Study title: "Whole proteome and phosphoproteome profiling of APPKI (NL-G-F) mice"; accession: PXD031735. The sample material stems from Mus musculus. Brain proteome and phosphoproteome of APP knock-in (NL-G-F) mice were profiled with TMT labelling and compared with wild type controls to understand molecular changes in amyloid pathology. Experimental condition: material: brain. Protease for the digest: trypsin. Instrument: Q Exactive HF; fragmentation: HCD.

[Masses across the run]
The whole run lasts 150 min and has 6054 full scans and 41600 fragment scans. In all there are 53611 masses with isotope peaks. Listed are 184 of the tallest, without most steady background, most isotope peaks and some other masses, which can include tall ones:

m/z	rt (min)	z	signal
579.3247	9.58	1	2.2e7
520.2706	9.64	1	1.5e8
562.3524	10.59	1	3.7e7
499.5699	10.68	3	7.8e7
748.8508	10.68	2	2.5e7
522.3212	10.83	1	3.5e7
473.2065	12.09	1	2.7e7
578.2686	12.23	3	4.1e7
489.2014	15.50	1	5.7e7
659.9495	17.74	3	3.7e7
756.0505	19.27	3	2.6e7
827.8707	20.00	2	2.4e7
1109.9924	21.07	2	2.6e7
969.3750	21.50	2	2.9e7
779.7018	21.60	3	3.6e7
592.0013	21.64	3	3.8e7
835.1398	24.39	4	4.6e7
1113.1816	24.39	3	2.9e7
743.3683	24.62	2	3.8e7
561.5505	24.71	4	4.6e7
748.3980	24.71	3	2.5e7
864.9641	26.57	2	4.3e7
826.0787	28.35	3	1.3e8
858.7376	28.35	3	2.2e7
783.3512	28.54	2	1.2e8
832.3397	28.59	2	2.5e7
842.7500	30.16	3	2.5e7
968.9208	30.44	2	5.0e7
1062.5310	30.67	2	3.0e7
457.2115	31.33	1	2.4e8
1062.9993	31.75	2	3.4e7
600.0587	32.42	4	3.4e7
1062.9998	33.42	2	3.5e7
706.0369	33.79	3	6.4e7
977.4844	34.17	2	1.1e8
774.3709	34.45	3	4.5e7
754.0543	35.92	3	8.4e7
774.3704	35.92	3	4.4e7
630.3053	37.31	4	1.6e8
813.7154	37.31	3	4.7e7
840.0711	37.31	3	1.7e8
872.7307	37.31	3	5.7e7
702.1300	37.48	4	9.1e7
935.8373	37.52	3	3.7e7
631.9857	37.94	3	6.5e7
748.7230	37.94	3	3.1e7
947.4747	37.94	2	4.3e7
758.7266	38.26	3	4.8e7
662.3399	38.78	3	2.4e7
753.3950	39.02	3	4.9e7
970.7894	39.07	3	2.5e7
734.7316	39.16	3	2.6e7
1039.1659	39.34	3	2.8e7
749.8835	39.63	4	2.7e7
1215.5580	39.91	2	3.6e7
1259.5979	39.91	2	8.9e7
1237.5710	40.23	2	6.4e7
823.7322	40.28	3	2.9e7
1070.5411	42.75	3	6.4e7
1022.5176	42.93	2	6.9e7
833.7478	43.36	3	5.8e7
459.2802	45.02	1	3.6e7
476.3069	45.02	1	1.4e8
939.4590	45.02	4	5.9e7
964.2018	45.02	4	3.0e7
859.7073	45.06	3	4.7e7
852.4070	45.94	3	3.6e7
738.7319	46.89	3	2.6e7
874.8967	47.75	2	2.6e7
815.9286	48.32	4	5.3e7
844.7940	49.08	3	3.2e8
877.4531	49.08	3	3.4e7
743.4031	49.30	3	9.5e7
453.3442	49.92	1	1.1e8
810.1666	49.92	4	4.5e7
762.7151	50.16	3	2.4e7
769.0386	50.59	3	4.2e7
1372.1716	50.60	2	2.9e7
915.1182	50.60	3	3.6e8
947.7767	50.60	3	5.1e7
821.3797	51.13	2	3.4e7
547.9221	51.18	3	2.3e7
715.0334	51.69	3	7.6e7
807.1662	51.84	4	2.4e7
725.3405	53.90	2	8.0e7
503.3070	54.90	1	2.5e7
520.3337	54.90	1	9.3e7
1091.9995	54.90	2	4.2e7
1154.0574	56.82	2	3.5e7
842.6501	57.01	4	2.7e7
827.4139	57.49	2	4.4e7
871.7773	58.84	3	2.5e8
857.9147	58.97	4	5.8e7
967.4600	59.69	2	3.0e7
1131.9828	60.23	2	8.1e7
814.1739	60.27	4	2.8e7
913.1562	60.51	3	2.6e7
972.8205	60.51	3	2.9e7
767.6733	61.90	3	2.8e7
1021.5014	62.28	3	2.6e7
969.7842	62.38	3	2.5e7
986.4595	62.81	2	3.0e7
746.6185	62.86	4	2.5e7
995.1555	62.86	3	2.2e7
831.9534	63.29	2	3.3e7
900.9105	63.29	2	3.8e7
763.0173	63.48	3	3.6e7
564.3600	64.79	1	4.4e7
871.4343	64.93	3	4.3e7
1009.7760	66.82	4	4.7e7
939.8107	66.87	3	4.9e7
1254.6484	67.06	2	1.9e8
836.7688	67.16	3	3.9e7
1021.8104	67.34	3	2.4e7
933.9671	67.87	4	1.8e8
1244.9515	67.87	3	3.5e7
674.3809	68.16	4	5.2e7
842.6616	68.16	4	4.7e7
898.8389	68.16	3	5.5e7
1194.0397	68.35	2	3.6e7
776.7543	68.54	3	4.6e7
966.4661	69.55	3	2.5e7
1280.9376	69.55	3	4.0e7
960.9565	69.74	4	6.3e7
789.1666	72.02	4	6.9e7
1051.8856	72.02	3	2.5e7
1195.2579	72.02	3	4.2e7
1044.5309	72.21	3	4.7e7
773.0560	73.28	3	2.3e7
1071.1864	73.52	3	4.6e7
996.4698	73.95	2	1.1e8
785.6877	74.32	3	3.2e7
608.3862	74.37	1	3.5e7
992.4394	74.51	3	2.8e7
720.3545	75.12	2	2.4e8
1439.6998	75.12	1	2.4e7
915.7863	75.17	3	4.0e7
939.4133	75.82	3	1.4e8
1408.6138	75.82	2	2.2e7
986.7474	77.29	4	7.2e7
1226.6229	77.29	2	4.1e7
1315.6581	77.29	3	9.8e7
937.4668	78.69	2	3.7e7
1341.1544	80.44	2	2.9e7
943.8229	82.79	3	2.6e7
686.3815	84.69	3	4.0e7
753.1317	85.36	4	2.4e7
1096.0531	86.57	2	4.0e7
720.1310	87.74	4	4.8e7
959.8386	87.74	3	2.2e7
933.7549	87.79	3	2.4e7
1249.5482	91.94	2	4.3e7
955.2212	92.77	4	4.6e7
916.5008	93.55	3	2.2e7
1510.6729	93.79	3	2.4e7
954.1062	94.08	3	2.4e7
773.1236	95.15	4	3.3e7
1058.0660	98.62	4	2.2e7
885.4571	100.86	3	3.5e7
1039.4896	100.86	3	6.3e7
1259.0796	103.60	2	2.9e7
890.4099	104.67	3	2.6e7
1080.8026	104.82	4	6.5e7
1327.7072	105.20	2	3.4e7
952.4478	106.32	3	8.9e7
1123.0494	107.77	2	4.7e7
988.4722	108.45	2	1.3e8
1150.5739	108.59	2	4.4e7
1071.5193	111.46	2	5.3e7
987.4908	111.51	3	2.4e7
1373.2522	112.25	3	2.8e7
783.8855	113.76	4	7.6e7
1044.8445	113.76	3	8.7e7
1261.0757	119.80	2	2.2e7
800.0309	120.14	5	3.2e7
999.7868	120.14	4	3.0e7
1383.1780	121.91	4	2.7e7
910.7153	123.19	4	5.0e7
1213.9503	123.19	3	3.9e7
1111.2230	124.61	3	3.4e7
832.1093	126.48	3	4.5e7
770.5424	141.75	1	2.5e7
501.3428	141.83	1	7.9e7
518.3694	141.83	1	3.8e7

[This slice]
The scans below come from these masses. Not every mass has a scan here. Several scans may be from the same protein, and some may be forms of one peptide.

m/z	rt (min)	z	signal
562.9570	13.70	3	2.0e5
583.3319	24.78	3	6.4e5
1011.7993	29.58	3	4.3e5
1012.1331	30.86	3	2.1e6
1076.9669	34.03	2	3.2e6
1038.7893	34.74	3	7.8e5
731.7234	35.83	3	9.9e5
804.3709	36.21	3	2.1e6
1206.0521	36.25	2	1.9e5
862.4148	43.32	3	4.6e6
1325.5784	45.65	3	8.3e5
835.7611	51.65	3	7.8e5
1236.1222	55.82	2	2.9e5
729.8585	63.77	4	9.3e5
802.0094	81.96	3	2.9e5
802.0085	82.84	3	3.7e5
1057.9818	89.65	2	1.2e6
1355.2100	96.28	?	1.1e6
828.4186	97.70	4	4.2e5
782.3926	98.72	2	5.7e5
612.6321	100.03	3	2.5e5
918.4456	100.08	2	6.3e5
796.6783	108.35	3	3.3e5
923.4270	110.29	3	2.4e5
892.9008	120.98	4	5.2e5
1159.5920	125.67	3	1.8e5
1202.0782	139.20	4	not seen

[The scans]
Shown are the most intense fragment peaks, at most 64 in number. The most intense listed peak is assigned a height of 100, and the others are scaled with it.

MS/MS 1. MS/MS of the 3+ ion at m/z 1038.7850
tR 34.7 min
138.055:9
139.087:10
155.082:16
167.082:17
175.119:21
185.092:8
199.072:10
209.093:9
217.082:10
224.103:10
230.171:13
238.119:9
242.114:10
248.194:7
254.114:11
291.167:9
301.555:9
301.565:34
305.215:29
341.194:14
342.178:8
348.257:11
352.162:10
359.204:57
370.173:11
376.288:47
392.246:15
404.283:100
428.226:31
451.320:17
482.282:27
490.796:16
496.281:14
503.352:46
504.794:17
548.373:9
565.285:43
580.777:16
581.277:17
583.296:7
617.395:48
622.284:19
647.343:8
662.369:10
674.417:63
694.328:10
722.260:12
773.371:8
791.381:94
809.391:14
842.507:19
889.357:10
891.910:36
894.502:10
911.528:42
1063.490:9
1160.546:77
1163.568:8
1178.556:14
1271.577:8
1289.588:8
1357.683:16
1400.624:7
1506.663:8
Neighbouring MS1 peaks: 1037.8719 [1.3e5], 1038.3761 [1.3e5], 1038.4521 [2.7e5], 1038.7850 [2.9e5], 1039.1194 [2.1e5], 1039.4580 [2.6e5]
Annotation: 155.082 (internal GP); 167.082 (internal PS-18); 175.119 (y1); 185.092 (internal PS); 199.072 (internal SE-18); 217.082 (internal SE); 224.103 (internal PGS-18); 242.114 (internal PGS); 305.215 (tag ion); 341.194 (y3-18); 342.178 (y3-17); 359.204 (y3); 370.173 (internal PGSQ); 376.288 (a1); 404.283 (b1); 428.226 (y4-98); 503.352 (b2); 565.285 (y5-98); 580.777 (y11-98^2+); 581.277 (y11-98^2+ 13C); 617.395 (b3); 674.417 (b4); 694.328 (y6-98); 791.381 (y7-98); 842.507 (b6); 889.357 (y7); 911.528 (b7-98); 1063.490 (y10-98); 1160.546 (y11-98); 1289.588 (y12-98)
Likeliest peptide: [+304.2071]-VVNGPAS[+79.9663]PSESTSEEPGSQPEHS[+79.9663]PSR with an M+1 precursor
How sure: 95%
Protein: Kinase non-catalytic C-lobe domain-containing protein 1 (Kndc1, Q0KK55)

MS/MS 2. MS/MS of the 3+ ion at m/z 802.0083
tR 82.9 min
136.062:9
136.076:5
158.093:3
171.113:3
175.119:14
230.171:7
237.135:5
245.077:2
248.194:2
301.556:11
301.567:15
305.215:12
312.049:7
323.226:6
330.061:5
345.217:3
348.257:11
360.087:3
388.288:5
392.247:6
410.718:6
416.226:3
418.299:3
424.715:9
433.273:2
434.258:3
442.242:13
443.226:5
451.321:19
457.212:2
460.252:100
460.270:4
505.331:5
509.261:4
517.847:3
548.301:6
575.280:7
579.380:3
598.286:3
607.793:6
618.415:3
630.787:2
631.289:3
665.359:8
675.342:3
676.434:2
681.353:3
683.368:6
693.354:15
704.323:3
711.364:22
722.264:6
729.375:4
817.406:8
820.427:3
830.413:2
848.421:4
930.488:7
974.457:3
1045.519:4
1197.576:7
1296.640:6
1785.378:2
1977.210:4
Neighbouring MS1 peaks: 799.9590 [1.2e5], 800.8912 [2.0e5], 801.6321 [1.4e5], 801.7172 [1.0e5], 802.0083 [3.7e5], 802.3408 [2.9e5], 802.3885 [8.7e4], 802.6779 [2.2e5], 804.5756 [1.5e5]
Annotation: 136.076 (imm. Y); 158.093 (y1-17); 175.119 (y1); 237.135 (internal HV); 245.077 (internal ED); 305.215 (tag ion); 392.247 (b1); 424.715 (b5-98^2+); 442.242 (y4-18); 443.226 (y4-17); 460.252 (y4); 548.301 (b3-98); 575.280 (y5); 631.289 (y11-98^2+); 704.323 (y6); 711.364 (b4-98); 817.406 (y7); 848.421 (b5-98); 930.488 (y8); 1045.519 (y9)
Likeliest peptide: [+304.2071]-SSS[+79.9663]YHVS[+79.9663]M[+15.9949]DLLEDPTSR
How sure: 60%
Alternative assignments: [+304.2071]-SS[+79.9663]SYHVS[+79.9663]M[+15.9949]DLLEDPTSR (confidence 40%)
These differ only in where the modification sits.
Protein: Sodium channel protein type 2 subunit alpha (Scn2a, B1AWN6)

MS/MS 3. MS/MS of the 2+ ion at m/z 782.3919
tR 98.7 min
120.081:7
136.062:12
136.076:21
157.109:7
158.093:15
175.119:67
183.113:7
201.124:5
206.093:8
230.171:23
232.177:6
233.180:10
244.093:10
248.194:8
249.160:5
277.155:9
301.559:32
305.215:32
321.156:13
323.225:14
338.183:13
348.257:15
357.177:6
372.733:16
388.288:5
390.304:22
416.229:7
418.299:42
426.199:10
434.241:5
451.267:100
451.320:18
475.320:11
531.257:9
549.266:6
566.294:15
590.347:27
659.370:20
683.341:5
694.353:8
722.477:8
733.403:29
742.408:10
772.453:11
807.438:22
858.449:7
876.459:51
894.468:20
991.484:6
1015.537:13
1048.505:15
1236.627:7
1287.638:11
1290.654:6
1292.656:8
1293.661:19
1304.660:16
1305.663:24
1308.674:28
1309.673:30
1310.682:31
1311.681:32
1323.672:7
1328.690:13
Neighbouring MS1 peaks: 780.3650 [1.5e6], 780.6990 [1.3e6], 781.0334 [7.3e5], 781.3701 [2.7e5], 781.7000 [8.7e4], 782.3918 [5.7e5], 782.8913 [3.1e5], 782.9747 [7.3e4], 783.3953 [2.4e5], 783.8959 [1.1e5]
Annotation: 136.076 (imm. Y); 157.109 (y1-18); 158.093 (y1-17); 175.119 (y1); 244.093 (internal QD); 249.160 (internal LY-28); 277.155 (internal LY); 305.215 (tag ion); 321.156 (y2-17); 338.183 (y2); 357.177 (internal LQD); 390.304 (a1); 418.299 (b1); 434.241 (y3-17); 451.267 (y3); 475.320 (b2); 549.266 (y4-17); 566.294 (y4); 590.347 (b3); 659.370 (b4-98); 694.353 (y5); 733.403 (p-98^2+); 772.453 (b5-98); 807.438 (y6); 876.459 (y7-98); 991.484 (y8-98); 1015.537 (b7-98); 1048.505 (y9-98)
Likeliest peptide: [+304.2071]-LGDS[+79.9663]LQDLYR
How sure: 99%
Protein: Connector enhancer of kinase suppressor of ras 2 (Cnksr2, Q80YA9)

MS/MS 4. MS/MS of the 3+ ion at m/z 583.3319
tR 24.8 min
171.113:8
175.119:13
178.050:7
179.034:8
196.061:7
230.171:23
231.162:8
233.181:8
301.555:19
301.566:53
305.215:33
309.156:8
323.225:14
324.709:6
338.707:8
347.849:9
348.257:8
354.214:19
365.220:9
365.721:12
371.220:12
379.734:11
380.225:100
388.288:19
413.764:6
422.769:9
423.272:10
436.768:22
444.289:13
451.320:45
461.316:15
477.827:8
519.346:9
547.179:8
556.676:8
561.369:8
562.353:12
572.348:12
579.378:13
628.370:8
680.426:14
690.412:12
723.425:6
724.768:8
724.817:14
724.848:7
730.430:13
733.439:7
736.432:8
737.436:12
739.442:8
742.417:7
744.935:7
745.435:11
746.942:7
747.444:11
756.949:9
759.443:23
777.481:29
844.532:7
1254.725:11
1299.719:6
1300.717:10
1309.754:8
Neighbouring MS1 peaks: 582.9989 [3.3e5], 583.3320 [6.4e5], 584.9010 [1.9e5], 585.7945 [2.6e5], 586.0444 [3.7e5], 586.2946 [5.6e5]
Annotation: 231.162 (b1^2+); 305.215 (tag ion); 338.707 (b3^2+); 380.225 (b4-98^2+); 436.768 (b5-98^2+); 451.320 (y1); 461.316 (b1); 561.369 (y2-18); 562.353 (y2-17); 572.348 (b2-17); 579.378 (y2); 680.426 (y3); 759.443 (b4-98); 777.481 (y4)
Likeliest peptide: [+304.2071]-RQST[+79.9663]LPTQK[+304.2071] with an M+1 precursor
How sure: 95%
Protein: Connector enhancer of kinase suppressor of ras 2 (Cnksr2, Q80YA9)

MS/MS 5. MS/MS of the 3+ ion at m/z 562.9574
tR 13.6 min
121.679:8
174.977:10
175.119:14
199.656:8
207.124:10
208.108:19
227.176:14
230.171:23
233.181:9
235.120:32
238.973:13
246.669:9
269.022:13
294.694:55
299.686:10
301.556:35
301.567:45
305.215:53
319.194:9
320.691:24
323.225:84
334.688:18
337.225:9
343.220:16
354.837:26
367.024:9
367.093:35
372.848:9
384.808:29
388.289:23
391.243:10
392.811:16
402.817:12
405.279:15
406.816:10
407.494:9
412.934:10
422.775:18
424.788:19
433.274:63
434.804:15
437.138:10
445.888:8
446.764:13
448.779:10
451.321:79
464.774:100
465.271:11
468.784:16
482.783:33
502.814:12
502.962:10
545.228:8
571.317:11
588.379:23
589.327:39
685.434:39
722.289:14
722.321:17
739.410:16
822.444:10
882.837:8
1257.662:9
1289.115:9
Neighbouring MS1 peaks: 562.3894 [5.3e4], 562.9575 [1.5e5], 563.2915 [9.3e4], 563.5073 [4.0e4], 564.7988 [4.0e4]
Annotation: 294.694 (y2^2+); 305.215 (tag ion); 343.220 (y3^2+); 405.279 (a1); 433.274 (b1); 451.321 (y1); 588.379 (y2); 589.327 (b3-98); 685.434 (y3)
Likeliest peptide: [+304.2071]-QSS[+79.9663]PAM[+15.9949]PHK[+304.2071]
How sure: 35%
Alternative assignments: [+304.2071]-QS[+79.9663]SPAM[+15.9949]PHK[+304.2071] (confidence 15%)
These differ only in where the modification sits.
Protein: Traf2 and NCK-interacting protein kinase (Tnik, P83510), if the peptide is right

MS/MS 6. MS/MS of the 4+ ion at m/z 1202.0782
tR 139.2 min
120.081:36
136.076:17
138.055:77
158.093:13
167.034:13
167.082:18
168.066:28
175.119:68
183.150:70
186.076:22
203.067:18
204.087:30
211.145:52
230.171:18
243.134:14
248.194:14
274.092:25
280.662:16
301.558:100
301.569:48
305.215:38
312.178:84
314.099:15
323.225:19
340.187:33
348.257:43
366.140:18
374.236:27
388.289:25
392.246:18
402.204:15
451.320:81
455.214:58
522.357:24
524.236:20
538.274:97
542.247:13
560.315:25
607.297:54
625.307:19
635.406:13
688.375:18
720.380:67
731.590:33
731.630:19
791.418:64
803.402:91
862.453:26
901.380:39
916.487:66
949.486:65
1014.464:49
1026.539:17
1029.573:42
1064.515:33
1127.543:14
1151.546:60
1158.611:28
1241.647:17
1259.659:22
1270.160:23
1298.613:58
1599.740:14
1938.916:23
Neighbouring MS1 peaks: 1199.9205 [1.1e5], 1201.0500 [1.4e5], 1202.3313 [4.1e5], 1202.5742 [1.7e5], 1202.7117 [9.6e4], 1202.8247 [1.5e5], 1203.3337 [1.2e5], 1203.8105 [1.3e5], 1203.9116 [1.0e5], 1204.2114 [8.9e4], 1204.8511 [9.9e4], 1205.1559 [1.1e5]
Annotation: 120.081 (imm. F); 136.076 (imm. Y); 158.093 (y1-17); 175.119 (y1); 183.150 (internal PL-28); 203.067 (internal DS); 211.145 (internal PL); 243.134 (internal IE); 305.215 (tag ion); 312.178 (y2); 340.187 (internal PLE); 455.214 (internal PLED); 524.236 (y9^2+); 538.274 (y4); 542.247 (internal PLEDS); 560.315 (b2-98); 607.297 (y5-98); 688.375 (b3-98); 720.380 (y6-98); 791.418 (y7-98); 803.402 (b4-98); 862.453 (y8-98); 901.380 (b4); 916.487 (b5-98); 949.486 (y9-98); 1014.464 (b5); 1026.539 (b16-98^2+); 1029.573 (b6-98); 1064.515 (y10-98); 1127.543 (b6); 1151.546 (y11-98); 1158.611 (b7-98); 1259.659 (b8-98); 1298.613 (y12-98); 1599.740 (y15-98); 1938.916 (y18-98)
Likeliest peptide: [+304.2071]-S[+79.9663]WQDLIETPLTSSGLHYLQTLPLEDSVFSDSAAIS[+79.9663]PEHR with an M+1 precursor
How sure: 99%
Protein: Connector enhancer of kinase suppressor of ras 2 (Cnksr2, Q80YA9)

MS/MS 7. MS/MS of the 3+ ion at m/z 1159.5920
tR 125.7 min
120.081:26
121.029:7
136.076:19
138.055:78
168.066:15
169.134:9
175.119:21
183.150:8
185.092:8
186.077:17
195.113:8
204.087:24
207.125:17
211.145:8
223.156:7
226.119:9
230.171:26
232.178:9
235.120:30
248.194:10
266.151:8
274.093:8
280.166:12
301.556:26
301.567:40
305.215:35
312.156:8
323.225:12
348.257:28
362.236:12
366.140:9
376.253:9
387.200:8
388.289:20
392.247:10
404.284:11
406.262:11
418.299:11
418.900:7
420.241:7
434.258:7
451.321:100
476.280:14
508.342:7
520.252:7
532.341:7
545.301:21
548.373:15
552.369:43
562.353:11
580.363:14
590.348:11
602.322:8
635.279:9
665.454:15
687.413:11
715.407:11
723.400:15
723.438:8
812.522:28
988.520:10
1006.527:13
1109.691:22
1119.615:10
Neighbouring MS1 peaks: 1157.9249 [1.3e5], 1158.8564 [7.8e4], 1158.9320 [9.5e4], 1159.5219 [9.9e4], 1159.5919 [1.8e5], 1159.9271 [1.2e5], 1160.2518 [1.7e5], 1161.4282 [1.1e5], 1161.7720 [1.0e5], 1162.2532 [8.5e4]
Annotation: 120.081 (imm. F); 305.215 (tag ion); 362.236 (b1); 451.321 (y1); 476.280 (b2); 520.252 (internal PHIGD); 545.301 (b3-98); 552.369 (y2); 602.322 (b4-98); 635.279 (internal PHIGDD); 665.454 (y3); 715.407 (b5-98); 812.522 (y4); 1006.527 (b8-98); 1109.691 (y7); 1119.615 (b9-98)
Likeliest peptide: [+304.2071]-GNS[+79.9663]GLGFSIAGGTDNPHIGDDPSIFITK[+304.2071] with an M+1 precursor
How sure: 85%
Protein: Disks large homolog 4 (Dlg4, Q62108)

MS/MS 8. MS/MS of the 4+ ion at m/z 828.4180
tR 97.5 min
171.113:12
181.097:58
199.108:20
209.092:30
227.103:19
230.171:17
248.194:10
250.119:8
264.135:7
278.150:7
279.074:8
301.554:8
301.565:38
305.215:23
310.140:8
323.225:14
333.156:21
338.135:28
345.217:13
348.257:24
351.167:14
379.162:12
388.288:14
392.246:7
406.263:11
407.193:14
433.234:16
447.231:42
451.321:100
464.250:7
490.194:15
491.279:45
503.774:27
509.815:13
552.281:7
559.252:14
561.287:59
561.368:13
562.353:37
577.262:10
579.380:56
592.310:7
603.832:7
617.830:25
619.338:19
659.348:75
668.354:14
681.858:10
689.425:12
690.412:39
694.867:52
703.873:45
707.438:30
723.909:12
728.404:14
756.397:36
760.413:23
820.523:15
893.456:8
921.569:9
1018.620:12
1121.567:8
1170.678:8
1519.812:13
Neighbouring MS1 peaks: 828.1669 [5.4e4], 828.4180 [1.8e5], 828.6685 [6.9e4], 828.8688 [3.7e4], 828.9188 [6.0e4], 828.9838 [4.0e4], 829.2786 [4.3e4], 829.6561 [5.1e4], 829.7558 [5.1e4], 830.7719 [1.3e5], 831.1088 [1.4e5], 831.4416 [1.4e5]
Annotation: nothing assigned
Likeliest peptide: no peptide assigned

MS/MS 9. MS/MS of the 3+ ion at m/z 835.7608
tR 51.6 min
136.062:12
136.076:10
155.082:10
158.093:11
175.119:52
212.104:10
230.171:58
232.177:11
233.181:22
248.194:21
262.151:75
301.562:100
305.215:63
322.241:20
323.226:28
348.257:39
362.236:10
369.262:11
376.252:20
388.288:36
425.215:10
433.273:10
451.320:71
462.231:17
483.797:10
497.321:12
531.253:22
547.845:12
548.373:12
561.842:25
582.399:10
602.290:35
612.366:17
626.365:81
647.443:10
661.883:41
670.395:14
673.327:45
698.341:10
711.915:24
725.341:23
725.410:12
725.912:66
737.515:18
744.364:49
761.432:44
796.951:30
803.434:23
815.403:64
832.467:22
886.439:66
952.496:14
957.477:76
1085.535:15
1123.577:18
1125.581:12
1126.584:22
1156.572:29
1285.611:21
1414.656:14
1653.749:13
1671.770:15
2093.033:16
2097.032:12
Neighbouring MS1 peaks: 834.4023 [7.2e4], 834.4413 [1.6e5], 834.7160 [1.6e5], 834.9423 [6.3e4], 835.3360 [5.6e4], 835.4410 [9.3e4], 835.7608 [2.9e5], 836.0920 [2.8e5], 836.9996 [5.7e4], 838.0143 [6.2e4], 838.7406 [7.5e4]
Annotation: 158.093 (y1-17); 175.119 (y1); 262.151 (y2); 305.215 (tag ion); 369.262 (b1^2+); 462.231 (y4); 497.321 (b3^2+); 531.253 (y5-98); 561.842 (b4^2+); 602.290 (y6-98); 626.365 (b5^2+); 661.883 (b6^2+); 673.327 (y7-98); 725.912 (b7^2+); 737.515 (b1); 744.364 (y8-98); 761.432 (b8^2+); 796.951 (b9^2+); 815.403 (y9-98); 832.467 (b10^2+); 886.439 (y10-98); 957.477 (y11-98); 1085.535 (y12-98); 1156.572 (y13-98); 1285.611 (y14-98); 1414.656 (y15-98)
Likeliest peptide: [+304.2071]-K[+304.2071]QQEEAQAAAAAAS[+79.9663]AESR
How sure: 99%
Protein: Sodium channel protein type 2 subunit alpha (Scn2a, B1AWN6)

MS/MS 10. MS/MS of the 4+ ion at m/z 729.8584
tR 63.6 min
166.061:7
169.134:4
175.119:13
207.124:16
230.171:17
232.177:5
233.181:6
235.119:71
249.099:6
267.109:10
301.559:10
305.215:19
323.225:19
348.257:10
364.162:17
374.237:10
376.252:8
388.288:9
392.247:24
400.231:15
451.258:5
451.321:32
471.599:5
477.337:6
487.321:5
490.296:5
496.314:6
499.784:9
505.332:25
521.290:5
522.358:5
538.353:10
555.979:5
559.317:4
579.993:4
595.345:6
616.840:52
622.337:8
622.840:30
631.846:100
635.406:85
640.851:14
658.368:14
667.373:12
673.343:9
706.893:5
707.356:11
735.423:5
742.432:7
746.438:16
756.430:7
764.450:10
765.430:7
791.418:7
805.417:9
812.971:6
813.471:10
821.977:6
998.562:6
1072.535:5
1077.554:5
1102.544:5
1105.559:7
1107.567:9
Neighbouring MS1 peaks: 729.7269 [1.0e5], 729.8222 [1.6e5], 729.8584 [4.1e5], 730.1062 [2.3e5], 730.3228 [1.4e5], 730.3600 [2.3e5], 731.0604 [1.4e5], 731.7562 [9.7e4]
Annotation: 305.215 (tag ion); 348.257 (a1); 364.162 (internal PHE); 376.252 (b1); 451.258 (y5^2+); 451.321 (y1); 490.296 (b2); 496.314 (b4-98^2+); 499.784 (y6^2+); 538.353 (y2); 559.317 (b3-98); 635.406 (y3); 746.438 (y4-18); 764.450 (y4); 998.562 (y6)
Likeliest peptide: [+304.2071]-ANS[+79.9663]K[+304.2071]S[+79.9663]EGS[+79.9663]PVLPHEPSK[+304.2071]
How sure: 98%
Protein: Traf2 and NCK-interacting protein kinase (Tnik, P83510)

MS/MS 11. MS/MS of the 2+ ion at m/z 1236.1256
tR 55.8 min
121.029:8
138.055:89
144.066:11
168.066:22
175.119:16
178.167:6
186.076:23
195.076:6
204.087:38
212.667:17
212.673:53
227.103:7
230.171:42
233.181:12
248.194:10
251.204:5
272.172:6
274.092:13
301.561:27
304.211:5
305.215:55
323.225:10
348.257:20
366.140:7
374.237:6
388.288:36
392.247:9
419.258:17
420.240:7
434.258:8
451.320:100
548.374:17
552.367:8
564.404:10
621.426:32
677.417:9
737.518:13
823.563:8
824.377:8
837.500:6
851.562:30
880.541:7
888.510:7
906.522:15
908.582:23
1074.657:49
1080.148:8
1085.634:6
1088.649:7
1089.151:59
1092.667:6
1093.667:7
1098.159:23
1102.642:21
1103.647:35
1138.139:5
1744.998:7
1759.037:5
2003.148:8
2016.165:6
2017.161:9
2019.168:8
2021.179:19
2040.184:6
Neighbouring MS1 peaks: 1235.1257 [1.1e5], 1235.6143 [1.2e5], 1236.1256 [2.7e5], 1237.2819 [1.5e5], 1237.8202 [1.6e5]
Annotation: nothing assigned
Likeliest peptide: unassigned

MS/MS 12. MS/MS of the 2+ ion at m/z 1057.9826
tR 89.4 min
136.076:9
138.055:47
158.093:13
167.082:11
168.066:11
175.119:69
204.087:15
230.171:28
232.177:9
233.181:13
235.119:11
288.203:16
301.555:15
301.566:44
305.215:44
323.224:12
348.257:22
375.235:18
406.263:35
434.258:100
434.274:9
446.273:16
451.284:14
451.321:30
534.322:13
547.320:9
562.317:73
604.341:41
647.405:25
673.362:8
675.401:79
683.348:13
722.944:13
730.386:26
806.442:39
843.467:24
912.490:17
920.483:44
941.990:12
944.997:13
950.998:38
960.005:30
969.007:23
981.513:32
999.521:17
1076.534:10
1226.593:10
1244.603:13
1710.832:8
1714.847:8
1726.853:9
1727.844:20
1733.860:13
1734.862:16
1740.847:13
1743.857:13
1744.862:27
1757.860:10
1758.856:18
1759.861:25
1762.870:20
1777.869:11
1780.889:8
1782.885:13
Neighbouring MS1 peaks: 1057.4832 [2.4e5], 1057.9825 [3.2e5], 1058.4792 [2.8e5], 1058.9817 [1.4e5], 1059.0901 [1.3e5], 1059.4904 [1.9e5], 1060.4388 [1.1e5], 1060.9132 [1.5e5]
Annotation: 158.093 (y1-17); 175.119 (y1); 288.203 (y2); 305.215 (tag ion); 375.235 (y3); 406.263 (a1); 434.258 (b1); 446.273 (y4); 534.322 (a2); 547.320 (y5); 562.317 (b2); 604.341 (y6); 647.405 (a3); 673.362 (y7-98); 675.401 (b3); 730.386 (y8-98); 806.442 (b4); 843.467 (y9-98); 920.483 (b5); 1076.534 (b7-98)
Likeliest peptide: [+304.2071]-EQLMNSS[+79.9663]LGS[+79.9663]GTASLR
How sure: 70%
Alternative assignments: [+304.2071]-EQLMNS[+79.9663]SLGS[+79.9663]GTASLR (confidence 30%)
These differ only in where the modification sits.
Protein: Disks large homolog 4 (Dlg4, Q62108)

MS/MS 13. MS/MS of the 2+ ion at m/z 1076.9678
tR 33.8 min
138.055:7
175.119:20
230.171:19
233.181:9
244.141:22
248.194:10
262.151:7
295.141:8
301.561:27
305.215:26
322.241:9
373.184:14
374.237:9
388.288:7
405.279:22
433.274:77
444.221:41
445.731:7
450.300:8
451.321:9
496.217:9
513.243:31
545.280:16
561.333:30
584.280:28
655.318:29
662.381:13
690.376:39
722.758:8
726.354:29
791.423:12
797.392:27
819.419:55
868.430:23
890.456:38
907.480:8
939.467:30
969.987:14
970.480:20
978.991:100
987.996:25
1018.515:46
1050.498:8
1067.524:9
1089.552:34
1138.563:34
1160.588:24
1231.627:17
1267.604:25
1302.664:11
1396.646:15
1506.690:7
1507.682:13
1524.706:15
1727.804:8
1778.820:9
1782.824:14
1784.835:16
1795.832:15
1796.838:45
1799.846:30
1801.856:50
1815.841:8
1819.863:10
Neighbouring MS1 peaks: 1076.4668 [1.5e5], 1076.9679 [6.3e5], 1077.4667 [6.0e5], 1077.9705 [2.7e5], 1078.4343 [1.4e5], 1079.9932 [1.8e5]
Annotation: 175.119 (y1); 244.141 (y2-98); 305.215 (tag ion); 373.184 (y3-98); 405.279 (a1); 433.274 (b1); 444.221 (y4-98); 561.333 (b2); 662.381 (a3); 690.376 (b3); 791.423 (a4); 819.419 (b4); 890.456 (b5); 1018.515 (b6); 1089.552 (b7); 1160.588 (b8); 1231.627 (b9); 1302.664 (b10)
Likeliest peptide: [+304.2071]-QQEEAQAAAAAAS[+79.9663]AES[+79.9663]R
How sure: 99%
Protein: Sodium channel protein type 2 subunit alpha (Scn2a, B1AWN6)

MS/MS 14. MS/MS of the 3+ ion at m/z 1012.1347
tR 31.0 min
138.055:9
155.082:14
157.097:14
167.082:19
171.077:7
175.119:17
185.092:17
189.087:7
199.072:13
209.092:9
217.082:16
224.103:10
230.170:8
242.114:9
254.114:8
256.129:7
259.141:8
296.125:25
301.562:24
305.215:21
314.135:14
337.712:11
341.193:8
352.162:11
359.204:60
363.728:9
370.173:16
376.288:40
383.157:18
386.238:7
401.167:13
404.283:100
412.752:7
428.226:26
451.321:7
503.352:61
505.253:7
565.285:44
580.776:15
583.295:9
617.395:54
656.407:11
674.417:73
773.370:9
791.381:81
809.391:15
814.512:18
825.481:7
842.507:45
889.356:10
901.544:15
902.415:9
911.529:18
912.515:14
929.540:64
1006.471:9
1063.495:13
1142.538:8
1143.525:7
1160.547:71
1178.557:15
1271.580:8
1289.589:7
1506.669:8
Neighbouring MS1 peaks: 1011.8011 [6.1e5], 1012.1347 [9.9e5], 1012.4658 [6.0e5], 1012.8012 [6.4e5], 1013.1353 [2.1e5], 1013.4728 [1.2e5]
Annotation: 155.082 (internal GP); 157.097 (internal SP-28); 167.082 (internal SP-18); 171.077 (internal ST-18); 175.119 (y1); 185.092 (internal SP); 189.087 (internal ST); 199.072 (internal SE-18); 217.082 (internal SE); 224.103 (internal PGS-18); 242.114 (internal PGS); 256.129 (internal PAS); 296.125 (internal PSE-18); 305.215 (tag ion); 314.135 (internal PSE); 341.193 (y3-18); 359.204 (y3); 370.173 (internal PGSQ); 376.288 (a1); 401.167 (internal SPSE); 404.283 (b1); 428.226 (y4-98); 503.352 (b2); 565.285 (y5-98); 580.776 (y11-98^2+); 617.395 (b3); 656.407 (b4-18); 674.417 (b4); 791.381 (y7-98); 814.512 (a6); 825.481 (b6-17); 842.507 (b6); 889.356 (y7); 901.544 (a7); 911.529 (b7-18); 912.515 (b7-17); 929.540 (b7); 1006.471 (y9-98); 1063.495 (y10-98); 1160.547 (y11-98); 1289.589 (y12-98)
Likeliest peptide: [+304.2071]-VVNGPASPSESTSEEPGSQPEHS[+79.9663]PSR with an M+1 precursor
How sure: 98%
Protein: Kinase non-catalytic C-lobe domain-containing protein 1 (Kndc1, Q0KK55)

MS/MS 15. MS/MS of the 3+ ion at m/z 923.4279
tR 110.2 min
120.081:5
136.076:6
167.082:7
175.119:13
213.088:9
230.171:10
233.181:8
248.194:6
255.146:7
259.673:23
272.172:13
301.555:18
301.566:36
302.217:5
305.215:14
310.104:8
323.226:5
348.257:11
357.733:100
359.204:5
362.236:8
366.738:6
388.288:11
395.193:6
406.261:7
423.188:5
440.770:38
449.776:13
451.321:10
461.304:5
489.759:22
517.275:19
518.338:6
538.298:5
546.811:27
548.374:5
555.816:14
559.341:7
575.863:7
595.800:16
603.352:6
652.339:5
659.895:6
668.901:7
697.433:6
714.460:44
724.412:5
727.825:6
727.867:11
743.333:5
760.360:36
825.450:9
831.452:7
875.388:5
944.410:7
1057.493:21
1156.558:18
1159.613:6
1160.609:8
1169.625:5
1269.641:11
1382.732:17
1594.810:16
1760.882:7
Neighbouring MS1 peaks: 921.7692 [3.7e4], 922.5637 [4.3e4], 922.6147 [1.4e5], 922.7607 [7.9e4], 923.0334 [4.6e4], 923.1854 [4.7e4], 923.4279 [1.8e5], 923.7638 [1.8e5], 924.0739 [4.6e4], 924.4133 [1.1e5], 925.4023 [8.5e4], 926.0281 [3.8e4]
Annotation: 175.119 (y1); 213.088 (internal PD); 255.146 (y2-17); 259.673 (b2^2+); 272.172 (y2); 305.215 (tag ion); 357.733 (b4-98^2+); 359.204 (y3); 362.236 (b1); 406.261 (b5-98^2+); 489.759 (b6-98^2+); 517.275 (y5); 518.338 (b2); 595.800 (b8-98^2+); 652.339 (b9-98^2+); 714.460 (b4-98); 743.333 (y7-17); 760.360 (y7); 875.388 (y8); 944.410 (y9-98); 1057.493 (y10-98); 1156.558 (y11-98); 1269.641 (y12-98); 1382.732 (y13-98); 1594.810 (y15-98)
Likeliest peptide: [+304.2071]-GRLT[+79.9663]PS[+79.9663]PDIIVLS[+79.9663]DNEASSPR
How sure: 98%
Protein: Transcriptional repressor p66-beta (Gatad2b, Q8VHR5)

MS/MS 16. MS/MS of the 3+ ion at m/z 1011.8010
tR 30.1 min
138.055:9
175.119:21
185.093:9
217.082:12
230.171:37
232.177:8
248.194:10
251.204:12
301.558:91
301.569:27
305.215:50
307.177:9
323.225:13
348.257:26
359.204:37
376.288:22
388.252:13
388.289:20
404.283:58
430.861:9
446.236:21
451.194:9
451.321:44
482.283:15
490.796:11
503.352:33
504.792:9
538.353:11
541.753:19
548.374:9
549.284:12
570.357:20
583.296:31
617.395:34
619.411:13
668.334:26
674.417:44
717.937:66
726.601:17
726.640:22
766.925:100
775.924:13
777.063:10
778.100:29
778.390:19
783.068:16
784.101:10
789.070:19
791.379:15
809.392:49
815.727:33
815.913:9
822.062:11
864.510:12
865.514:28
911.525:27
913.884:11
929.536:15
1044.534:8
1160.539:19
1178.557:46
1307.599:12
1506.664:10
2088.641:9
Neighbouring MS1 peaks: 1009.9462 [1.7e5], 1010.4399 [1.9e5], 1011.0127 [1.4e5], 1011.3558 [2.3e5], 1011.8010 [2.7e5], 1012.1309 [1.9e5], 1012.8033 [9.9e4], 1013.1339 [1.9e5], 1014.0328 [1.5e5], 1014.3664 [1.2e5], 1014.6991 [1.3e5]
Annotation: 175.119 (y1); 305.215 (tag ion); 359.204 (y3); 376.288 (a1); 404.283 (b1); 446.236 (y4); 451.194 (internal PEHS); 503.352 (b2); 583.296 (y5); 617.395 (b3); 674.417 (b4); 791.379 (y7-18); 809.392 (y7); 911.525 (b7-98); 1160.539 (y11-18); 1178.557 (y11); 1307.599 (y12)
Likeliest peptide: [+304.2071]-VVNGPAS[+79.9663]PSESTSEEPGSQPEHSPSR
How sure: 30%
Alternative assignments: [+304.2071]-VVNGPASPS[+79.9663]ESTSEEPGSQPEHSPSR (confidence 20%); [+304.2071]-VVNGPASPSES[+79.9663]TSEEPGSQPEHSPSR (confidence 15%); [+304.2071]-VVNGPASPSESTS[+79.9663]EEPGSQPEHSPSR (confidence 10%)
These differ only in where the modification sits.
Protein: Kinase non-catalytic C-lobe domain-containing protein 1 (Kndc1, Q0KK55), if the peptide is right

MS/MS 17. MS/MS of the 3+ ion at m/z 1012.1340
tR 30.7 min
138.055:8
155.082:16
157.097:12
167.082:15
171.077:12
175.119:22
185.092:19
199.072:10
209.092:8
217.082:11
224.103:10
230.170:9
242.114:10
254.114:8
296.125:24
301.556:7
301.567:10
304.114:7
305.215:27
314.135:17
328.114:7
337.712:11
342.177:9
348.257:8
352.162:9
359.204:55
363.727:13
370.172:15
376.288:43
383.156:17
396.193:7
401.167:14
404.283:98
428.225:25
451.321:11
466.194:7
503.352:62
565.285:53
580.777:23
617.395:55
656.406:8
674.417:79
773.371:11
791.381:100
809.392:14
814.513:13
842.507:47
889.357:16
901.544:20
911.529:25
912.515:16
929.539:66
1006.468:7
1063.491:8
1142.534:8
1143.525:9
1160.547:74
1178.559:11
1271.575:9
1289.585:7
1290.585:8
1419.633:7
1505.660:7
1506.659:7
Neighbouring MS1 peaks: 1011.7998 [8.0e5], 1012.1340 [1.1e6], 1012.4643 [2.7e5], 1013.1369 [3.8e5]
Annotation: 155.082 (internal GP); 157.097 (internal SP-28); 167.082 (internal SP-18); 175.119 (y1); 185.092 (internal SP); 199.072 (internal SE-18); 217.082 (internal SE); 224.103 (internal PGS-18); 242.114 (internal PGS); 296.125 (internal PSE-18); 304.114 (internal SES); 305.215 (tag ion); 314.135 (internal PSE); 342.177 (y3-17); 359.204 (y3); 370.172 (internal PGSQ); 376.288 (a1); 396.193 (y7-98^2+); 401.167 (internal SPSE); 404.283 (b1); 428.225 (y4-98); 503.352 (b2); 565.285 (y5-98); 580.777 (y11-98^2+); 617.395 (b3); 656.406 (b4-18); 674.417 (b4); 791.381 (y7-98); 814.513 (a6); 842.507 (b6); 889.357 (y7); 901.544 (a7); 911.529 (b7-18); 912.515 (b7-17); 929.539 (b7); 1006.468 (y9-98); 1063.491 (y10-98); 1160.547 (y11-98); 1289.585 (y12-98); 1290.585 (y12-98 13C); 1505.660 (y14-98); 1506.659 (y14-98 13C)
Likeliest peptide: [+304.2071]-VVNGPASPSESTSEEPGSQPEHS[+79.9663]PSR with an M+1 precursor
How sure: 99%
Protein: Kinase non-catalytic C-lobe domain-containing protein 1 (Kndc1, Q0KK55)

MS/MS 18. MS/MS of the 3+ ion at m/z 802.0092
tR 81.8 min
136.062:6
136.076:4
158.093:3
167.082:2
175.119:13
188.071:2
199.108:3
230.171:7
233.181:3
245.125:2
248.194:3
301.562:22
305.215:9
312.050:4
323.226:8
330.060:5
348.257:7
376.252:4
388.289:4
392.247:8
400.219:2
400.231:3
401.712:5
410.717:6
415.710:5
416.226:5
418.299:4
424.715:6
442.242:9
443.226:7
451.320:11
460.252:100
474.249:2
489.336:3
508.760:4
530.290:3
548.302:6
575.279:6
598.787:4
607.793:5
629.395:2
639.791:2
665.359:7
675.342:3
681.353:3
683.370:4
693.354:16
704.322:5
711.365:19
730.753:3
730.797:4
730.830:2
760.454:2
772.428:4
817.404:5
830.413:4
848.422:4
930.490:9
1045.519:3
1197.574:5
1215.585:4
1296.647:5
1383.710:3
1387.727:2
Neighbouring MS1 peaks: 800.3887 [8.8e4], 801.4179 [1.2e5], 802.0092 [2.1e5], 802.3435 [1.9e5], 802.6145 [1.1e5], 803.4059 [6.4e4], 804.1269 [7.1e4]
Annotation: 136.076 (imm. Y); 158.093 (y1-17); 175.119 (y1); 199.108 (internal PT); 245.125 (y2-17); 305.215 (tag ion); 392.247 (b1); 424.715 (b5-98^2+); 442.242 (y4-18); 443.226 (y4-17); 460.252 (y4); 474.249 (b6-98^2+); 548.302 (b3-98); 575.279 (y5); 704.322 (y6); 711.365 (b4-98); 817.404 (y7); 848.422 (b5-98); 930.490 (y8); 1045.519 (y9)
Likeliest peptide: [+304.2071]-SSS[+79.9663]YHVS[+79.9663]M[+15.9949]DLLEDPTSR
How sure: 60%
Alternative assignments: [+304.2071]-SS[+79.9663]SYHVS[+79.9663]M[+15.9949]DLLEDPTSR (confidence 35%)
These differ only in where the modification sits.
Protein: Sodium channel protein type 2 subunit alpha (Scn2a, B1AWN6)

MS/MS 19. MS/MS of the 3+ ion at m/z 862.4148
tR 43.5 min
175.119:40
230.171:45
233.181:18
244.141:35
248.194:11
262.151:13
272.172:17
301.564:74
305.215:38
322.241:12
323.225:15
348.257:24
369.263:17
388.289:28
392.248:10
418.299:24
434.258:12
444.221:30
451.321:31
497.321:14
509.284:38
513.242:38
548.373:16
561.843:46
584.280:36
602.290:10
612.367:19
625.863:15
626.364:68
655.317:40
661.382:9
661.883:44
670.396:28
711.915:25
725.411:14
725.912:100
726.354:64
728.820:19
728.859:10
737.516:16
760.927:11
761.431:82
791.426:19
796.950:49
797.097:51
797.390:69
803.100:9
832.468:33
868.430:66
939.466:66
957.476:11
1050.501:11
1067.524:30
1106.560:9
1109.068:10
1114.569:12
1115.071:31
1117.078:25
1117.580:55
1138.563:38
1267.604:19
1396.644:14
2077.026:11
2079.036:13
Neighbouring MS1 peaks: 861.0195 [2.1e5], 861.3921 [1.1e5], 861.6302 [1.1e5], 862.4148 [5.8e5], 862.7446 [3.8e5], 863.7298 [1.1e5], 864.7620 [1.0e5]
Relative to scan 9, this peptide measures about 79.96 Da heavier. Shared peaks include that scan's b4^2+, b5^2+, b6^2+, b7^2+, b8^2+, b9^2+, b10^2+ and y1.
Annotation: 175.119 (y1); 244.141 (y2-98); 305.215 (tag ion); 369.263 (b1^2+); 444.221 (y4-98); 497.321 (b3^2+); 561.843 (b4^2+); 626.364 (b5^2+); 661.883 (b6^2+); 725.912 (b7^2+); 737.516 (b1); 761.431 (b8^2+); 796.950 (b9^2+); 832.468 (b10^2+)
Likeliest peptide: [+304.2071]-K[+304.2071]QQEEAQAAAAAAS[+79.9663]AES[+79.9663]R
How sure: 99%
Protein: Sodium channel protein type 2 subunit alpha (Scn2a, B1AWN6)

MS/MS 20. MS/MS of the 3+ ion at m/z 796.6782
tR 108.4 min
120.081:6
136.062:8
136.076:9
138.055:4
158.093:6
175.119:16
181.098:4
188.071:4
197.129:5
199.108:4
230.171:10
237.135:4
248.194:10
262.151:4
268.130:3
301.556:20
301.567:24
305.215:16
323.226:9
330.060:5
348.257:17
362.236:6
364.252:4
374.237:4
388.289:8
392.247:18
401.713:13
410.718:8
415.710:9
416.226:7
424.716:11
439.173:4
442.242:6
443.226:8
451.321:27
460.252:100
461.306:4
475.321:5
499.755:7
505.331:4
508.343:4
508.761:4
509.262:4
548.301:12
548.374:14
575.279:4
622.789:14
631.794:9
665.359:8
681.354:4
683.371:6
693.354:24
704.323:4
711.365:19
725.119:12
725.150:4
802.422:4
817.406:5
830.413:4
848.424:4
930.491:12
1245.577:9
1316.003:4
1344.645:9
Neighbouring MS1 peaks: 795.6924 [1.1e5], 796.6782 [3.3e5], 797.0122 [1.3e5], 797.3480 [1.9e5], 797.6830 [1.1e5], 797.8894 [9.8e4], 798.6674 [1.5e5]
Annotation: 136.076 (imm. Y); 158.093 (y1-17); 175.119 (y1); 181.098 (internal PT-18); 199.108 (internal PT); 237.135 (internal HV); 262.151 (y2); 305.215 (tag ion); 364.252 (a1); 392.247 (b1); 424.716 (b5-98^2+); 442.242 (y4-18); 443.226 (y4-17); 460.252 (y4); 548.301 (b3-98); 575.279 (y5); 704.323 (y6); 711.365 (b4-98); 817.406 (y7); 848.424 (b5-98); 930.491 (y8); 1245.577 (y11-98); 1344.645 (y12-98)
Likeliest peptide: [+304.2071]-SSS[+79.9663]YHVS[+79.9663]MDLLEDPTSR
How sure: 60%
Alternative assignments: [+304.2071]-SS[+79.9663]SYHVS[+79.9663]MDLLEDPTSR (confidence 30%); [+304.2071]-S[+79.9663]SSYHVS[+79.9663]MDLLEDPTSR (confidence 5%)
These differ only in where the modification sits.
Protein: Sodium channel protein type 2 subunit alpha (Scn2a, B1AWN6)

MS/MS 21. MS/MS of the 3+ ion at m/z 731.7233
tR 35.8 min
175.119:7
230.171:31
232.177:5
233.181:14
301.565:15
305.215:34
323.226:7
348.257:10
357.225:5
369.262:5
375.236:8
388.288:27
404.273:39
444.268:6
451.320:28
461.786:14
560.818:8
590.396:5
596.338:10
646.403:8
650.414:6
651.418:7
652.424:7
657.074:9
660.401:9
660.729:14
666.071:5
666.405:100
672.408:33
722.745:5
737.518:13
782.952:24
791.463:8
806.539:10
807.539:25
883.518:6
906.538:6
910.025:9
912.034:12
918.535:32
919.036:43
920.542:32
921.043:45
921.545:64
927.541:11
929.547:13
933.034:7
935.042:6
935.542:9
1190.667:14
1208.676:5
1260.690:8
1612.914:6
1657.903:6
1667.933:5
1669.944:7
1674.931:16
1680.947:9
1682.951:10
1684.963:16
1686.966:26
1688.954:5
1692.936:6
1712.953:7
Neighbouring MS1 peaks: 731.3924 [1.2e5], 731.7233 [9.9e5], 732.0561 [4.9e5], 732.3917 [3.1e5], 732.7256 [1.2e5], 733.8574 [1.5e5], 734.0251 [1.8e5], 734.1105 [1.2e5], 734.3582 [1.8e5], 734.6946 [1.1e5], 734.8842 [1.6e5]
Annotation: 305.215 (tag ion); 369.262 (b1^2+); 404.273 (y4^2+); 451.320 (y1); 461.786 (y5^2+); 560.818 (y7-98^2+); 590.396 (y2-17); 596.338 (y8-98^2+); 737.518 (b1); 806.539 (b2-98); 807.539 (y4)
Likeliest peptide: [+304.2071]-K[+304.2071]S[+79.9663]AS[+79.9663]EDSIRK[+304.2071]
How sure: 99%
Protein: Sodium channel protein type 2 subunit alpha (Scn2a, B1AWN6)

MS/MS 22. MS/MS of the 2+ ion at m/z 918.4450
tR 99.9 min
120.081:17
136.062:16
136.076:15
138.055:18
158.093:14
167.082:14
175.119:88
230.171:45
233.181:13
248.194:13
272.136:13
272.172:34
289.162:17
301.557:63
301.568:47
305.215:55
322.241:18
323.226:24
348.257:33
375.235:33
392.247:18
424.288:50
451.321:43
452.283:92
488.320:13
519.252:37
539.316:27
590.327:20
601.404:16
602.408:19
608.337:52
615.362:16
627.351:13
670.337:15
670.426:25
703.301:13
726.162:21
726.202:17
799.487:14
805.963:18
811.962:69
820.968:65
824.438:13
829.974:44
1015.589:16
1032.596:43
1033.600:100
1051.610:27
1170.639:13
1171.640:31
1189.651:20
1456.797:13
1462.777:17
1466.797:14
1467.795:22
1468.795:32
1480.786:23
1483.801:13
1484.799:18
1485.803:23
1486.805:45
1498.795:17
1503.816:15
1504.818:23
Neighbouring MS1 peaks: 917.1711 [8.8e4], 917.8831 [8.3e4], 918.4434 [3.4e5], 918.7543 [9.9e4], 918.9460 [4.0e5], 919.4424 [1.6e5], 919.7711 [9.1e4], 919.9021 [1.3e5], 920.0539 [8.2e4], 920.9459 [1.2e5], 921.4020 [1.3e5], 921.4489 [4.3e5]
Annotation: 120.081 (imm. F); 158.093 (y1-17); 175.119 (y1); 305.215 (tag ion); 375.235 (y3); 424.288 (a1); 452.283 (b1); 488.320 (y4); 539.316 (b2); 601.404 (y5); 608.337 (b3-98); 670.426 (y6-98); 1032.596 (y9-98)
Likeliest peptide: [+304.2071]-FSS[+79.9663]PHQS[+79.9663]LLSIR
How sure: 99%
Protein: Sodium channel protein type 2 subunit alpha (Scn2a, B1AWN6)

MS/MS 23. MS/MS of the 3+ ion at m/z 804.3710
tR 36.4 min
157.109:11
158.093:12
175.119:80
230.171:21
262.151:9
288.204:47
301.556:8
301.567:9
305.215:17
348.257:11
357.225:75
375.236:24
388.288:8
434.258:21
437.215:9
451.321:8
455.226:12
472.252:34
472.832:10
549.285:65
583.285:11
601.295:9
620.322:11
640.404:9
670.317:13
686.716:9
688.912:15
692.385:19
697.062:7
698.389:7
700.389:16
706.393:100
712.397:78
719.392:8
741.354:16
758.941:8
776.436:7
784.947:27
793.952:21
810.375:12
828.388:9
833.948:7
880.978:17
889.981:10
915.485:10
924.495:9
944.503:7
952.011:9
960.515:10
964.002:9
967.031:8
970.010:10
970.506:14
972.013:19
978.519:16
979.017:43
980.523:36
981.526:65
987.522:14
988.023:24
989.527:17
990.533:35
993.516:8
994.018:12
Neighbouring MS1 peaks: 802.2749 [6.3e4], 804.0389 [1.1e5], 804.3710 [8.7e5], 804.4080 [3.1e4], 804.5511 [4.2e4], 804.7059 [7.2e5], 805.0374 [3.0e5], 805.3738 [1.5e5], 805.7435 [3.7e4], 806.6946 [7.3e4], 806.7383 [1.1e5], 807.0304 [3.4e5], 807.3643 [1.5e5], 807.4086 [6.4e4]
Annotation: 157.109 (y1-18); 158.093 (y1-17); 175.119 (y1); 288.204 (y2); 305.215 (tag ion); 357.225 (y3-98); 434.258 (b1); 472.252 (y4-98); 549.285 (b2); 601.295 (y5-98); 620.322 (b3); 688.912 (b7-98^2+); 719.392 (b4)
Likeliest peptide: [+304.2071]-EDAVRK[+304.2071]S[+79.9663]AS[+79.9663]EDS[+79.9663]IR
How sure: 98%
Protein: Sodium channel protein type 2 subunit alpha (Scn2a, B1AWN6)

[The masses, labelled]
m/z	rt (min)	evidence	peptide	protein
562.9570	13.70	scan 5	[+304.2071]-QSS[+79.9663]PAM[+15.9949]PHK[+304.2071] (only a guess)	Tnik, if the peptide is right
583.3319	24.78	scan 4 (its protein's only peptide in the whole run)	[+304.2071]-RQST[+79.9663]LPTQK[+304.2071] with an M+1 precursor	Cnksr2 (rests on one peptide)
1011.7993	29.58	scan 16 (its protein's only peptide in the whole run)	[+304.2071]-VVNGPAS[+79.9663]PSESTSEEPGSQPEHSPSR (only a guess)	Kndc1, if the peptide is right (rests on one peptide)
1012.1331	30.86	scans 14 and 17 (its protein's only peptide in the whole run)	[+304.2071]-VVNGPASPSESTSEEPGSQPEHS[+79.9663]PSR with an M+1 precursor	Kndc1 (rests on one peptide)
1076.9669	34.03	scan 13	[+304.2071]-QQEEAQAAAAAAS[+79.9663]AES[+79.9663]R	Scn2a
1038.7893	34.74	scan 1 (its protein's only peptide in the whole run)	[+304.2071]-VVNGPAS[+79.9663]PSESTSEEPGSQPEHS[+79.9663]PSR with an M+1 precursor	Kndc1 (rests on one peptide)
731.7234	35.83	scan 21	[+304.2071]-K[+304.2071]S[+79.9663]AS[+79.9663]EDSIRK[+304.2071]	Scn2a
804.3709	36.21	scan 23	[+304.2071]-EDAVRK[+304.2071]S[+79.9663]AS[+79.9663]EDS[+79.9663]IR	Scn2a
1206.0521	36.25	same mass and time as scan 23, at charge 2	[+304.2071]-EDAVRK[+304.2071]S[+79.9663]AS[+79.9663]EDS[+79.9663]IR	Scn2a
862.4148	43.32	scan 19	[+304.2071]-K[+304.2071]QQEEAQAAAAAAS[+79.9663]AES[+79.9663]R	Scn2a
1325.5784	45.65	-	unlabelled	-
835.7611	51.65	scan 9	[+304.2071]-K[+304.2071]QQEEAQAAAAAAS[+79.9663]AESR	Scn2a
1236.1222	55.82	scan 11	unlabelled	-
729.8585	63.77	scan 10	[+304.2071]-ANS[+79.9663]K[+304.2071]S[+79.9663]EGS[+79.9663]PVLPHEPSK[+304.2071]	Tnik
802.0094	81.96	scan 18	[+304.2071]-SSS[+79.9663]YHVS[+79.9663]M[+15.9949]DLLEDPTSR (site uncertain)	Scn2a
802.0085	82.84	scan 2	[+304.2071]-SSS[+79.9663]YHVS[+79.9663]M[+15.9949]DLLEDPTSR (site uncertain)	Scn2a
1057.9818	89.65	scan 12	[+304.2071]-EQLMNSS[+79.9663]LGS[+79.9663]GTASLR (site uncertain)	Dlg4
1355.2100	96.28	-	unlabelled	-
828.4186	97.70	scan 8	unlabelled	-
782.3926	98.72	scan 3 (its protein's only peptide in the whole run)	[+304.2071]-LGDS[+79.9663]LQDLYR	Cnksr2 (rests on one peptide)
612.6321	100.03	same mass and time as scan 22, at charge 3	[+304.2071]-FSS[+79.9663]PHQS[+79.9663]LLSIR	Scn2a
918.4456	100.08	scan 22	[+304.2071]-FSS[+79.9663]PHQS[+79.9663]LLSIR	Scn2a
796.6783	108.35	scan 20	[+304.2071]-SSS[+79.9663]YHVS[+79.9663]MDLLEDPTSR (site uncertain)	Scn2a
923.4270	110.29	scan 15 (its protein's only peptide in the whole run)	[+304.2071]-GRLT[+79.9663]PS[+79.9663]PDIIVLS[+79.9663]DNEASSPR	Gatad2b (rests on one peptide)
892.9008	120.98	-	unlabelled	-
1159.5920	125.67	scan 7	[+304.2071]-GNS[+79.9663]GLGFSIAGGTDNPHIGDDPSIFITK[+304.2071] with an M+1 precursor	Dlg4
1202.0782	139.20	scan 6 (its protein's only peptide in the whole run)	[+304.2071]-S[+79.9663]WQDLIETPLTSSGLHYLQTLPLEDSVFSDSAAIS[+79.9663]PEHR with an M+1 precursor	Cnksr2 (rests on one peptide)

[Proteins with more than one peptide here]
- Scans 2, 9, 13, 18, 19, 20, 21, 22 and 23: 6 peptides of Sodium channel protein type 2 subunit alpha (Scn2a, B1AWN6). These scans cover residues 455-472, 520-534, 552-563 and 686-702 of its 2006 residues.
- Scans 3, 4 and 6: 3 peptides of Connector enhancer of kinase suppressor of ras 2 (Cnksr2, Q80YA9). These scans cover residues 767-814 and 903-912 of its 1032 residues.
- Scans 7 and 12: 2 peptides of Disks large homolog 4 (Dlg4, Q62108). These scans cover residues 71-98 and 409-424 of its 724 residues.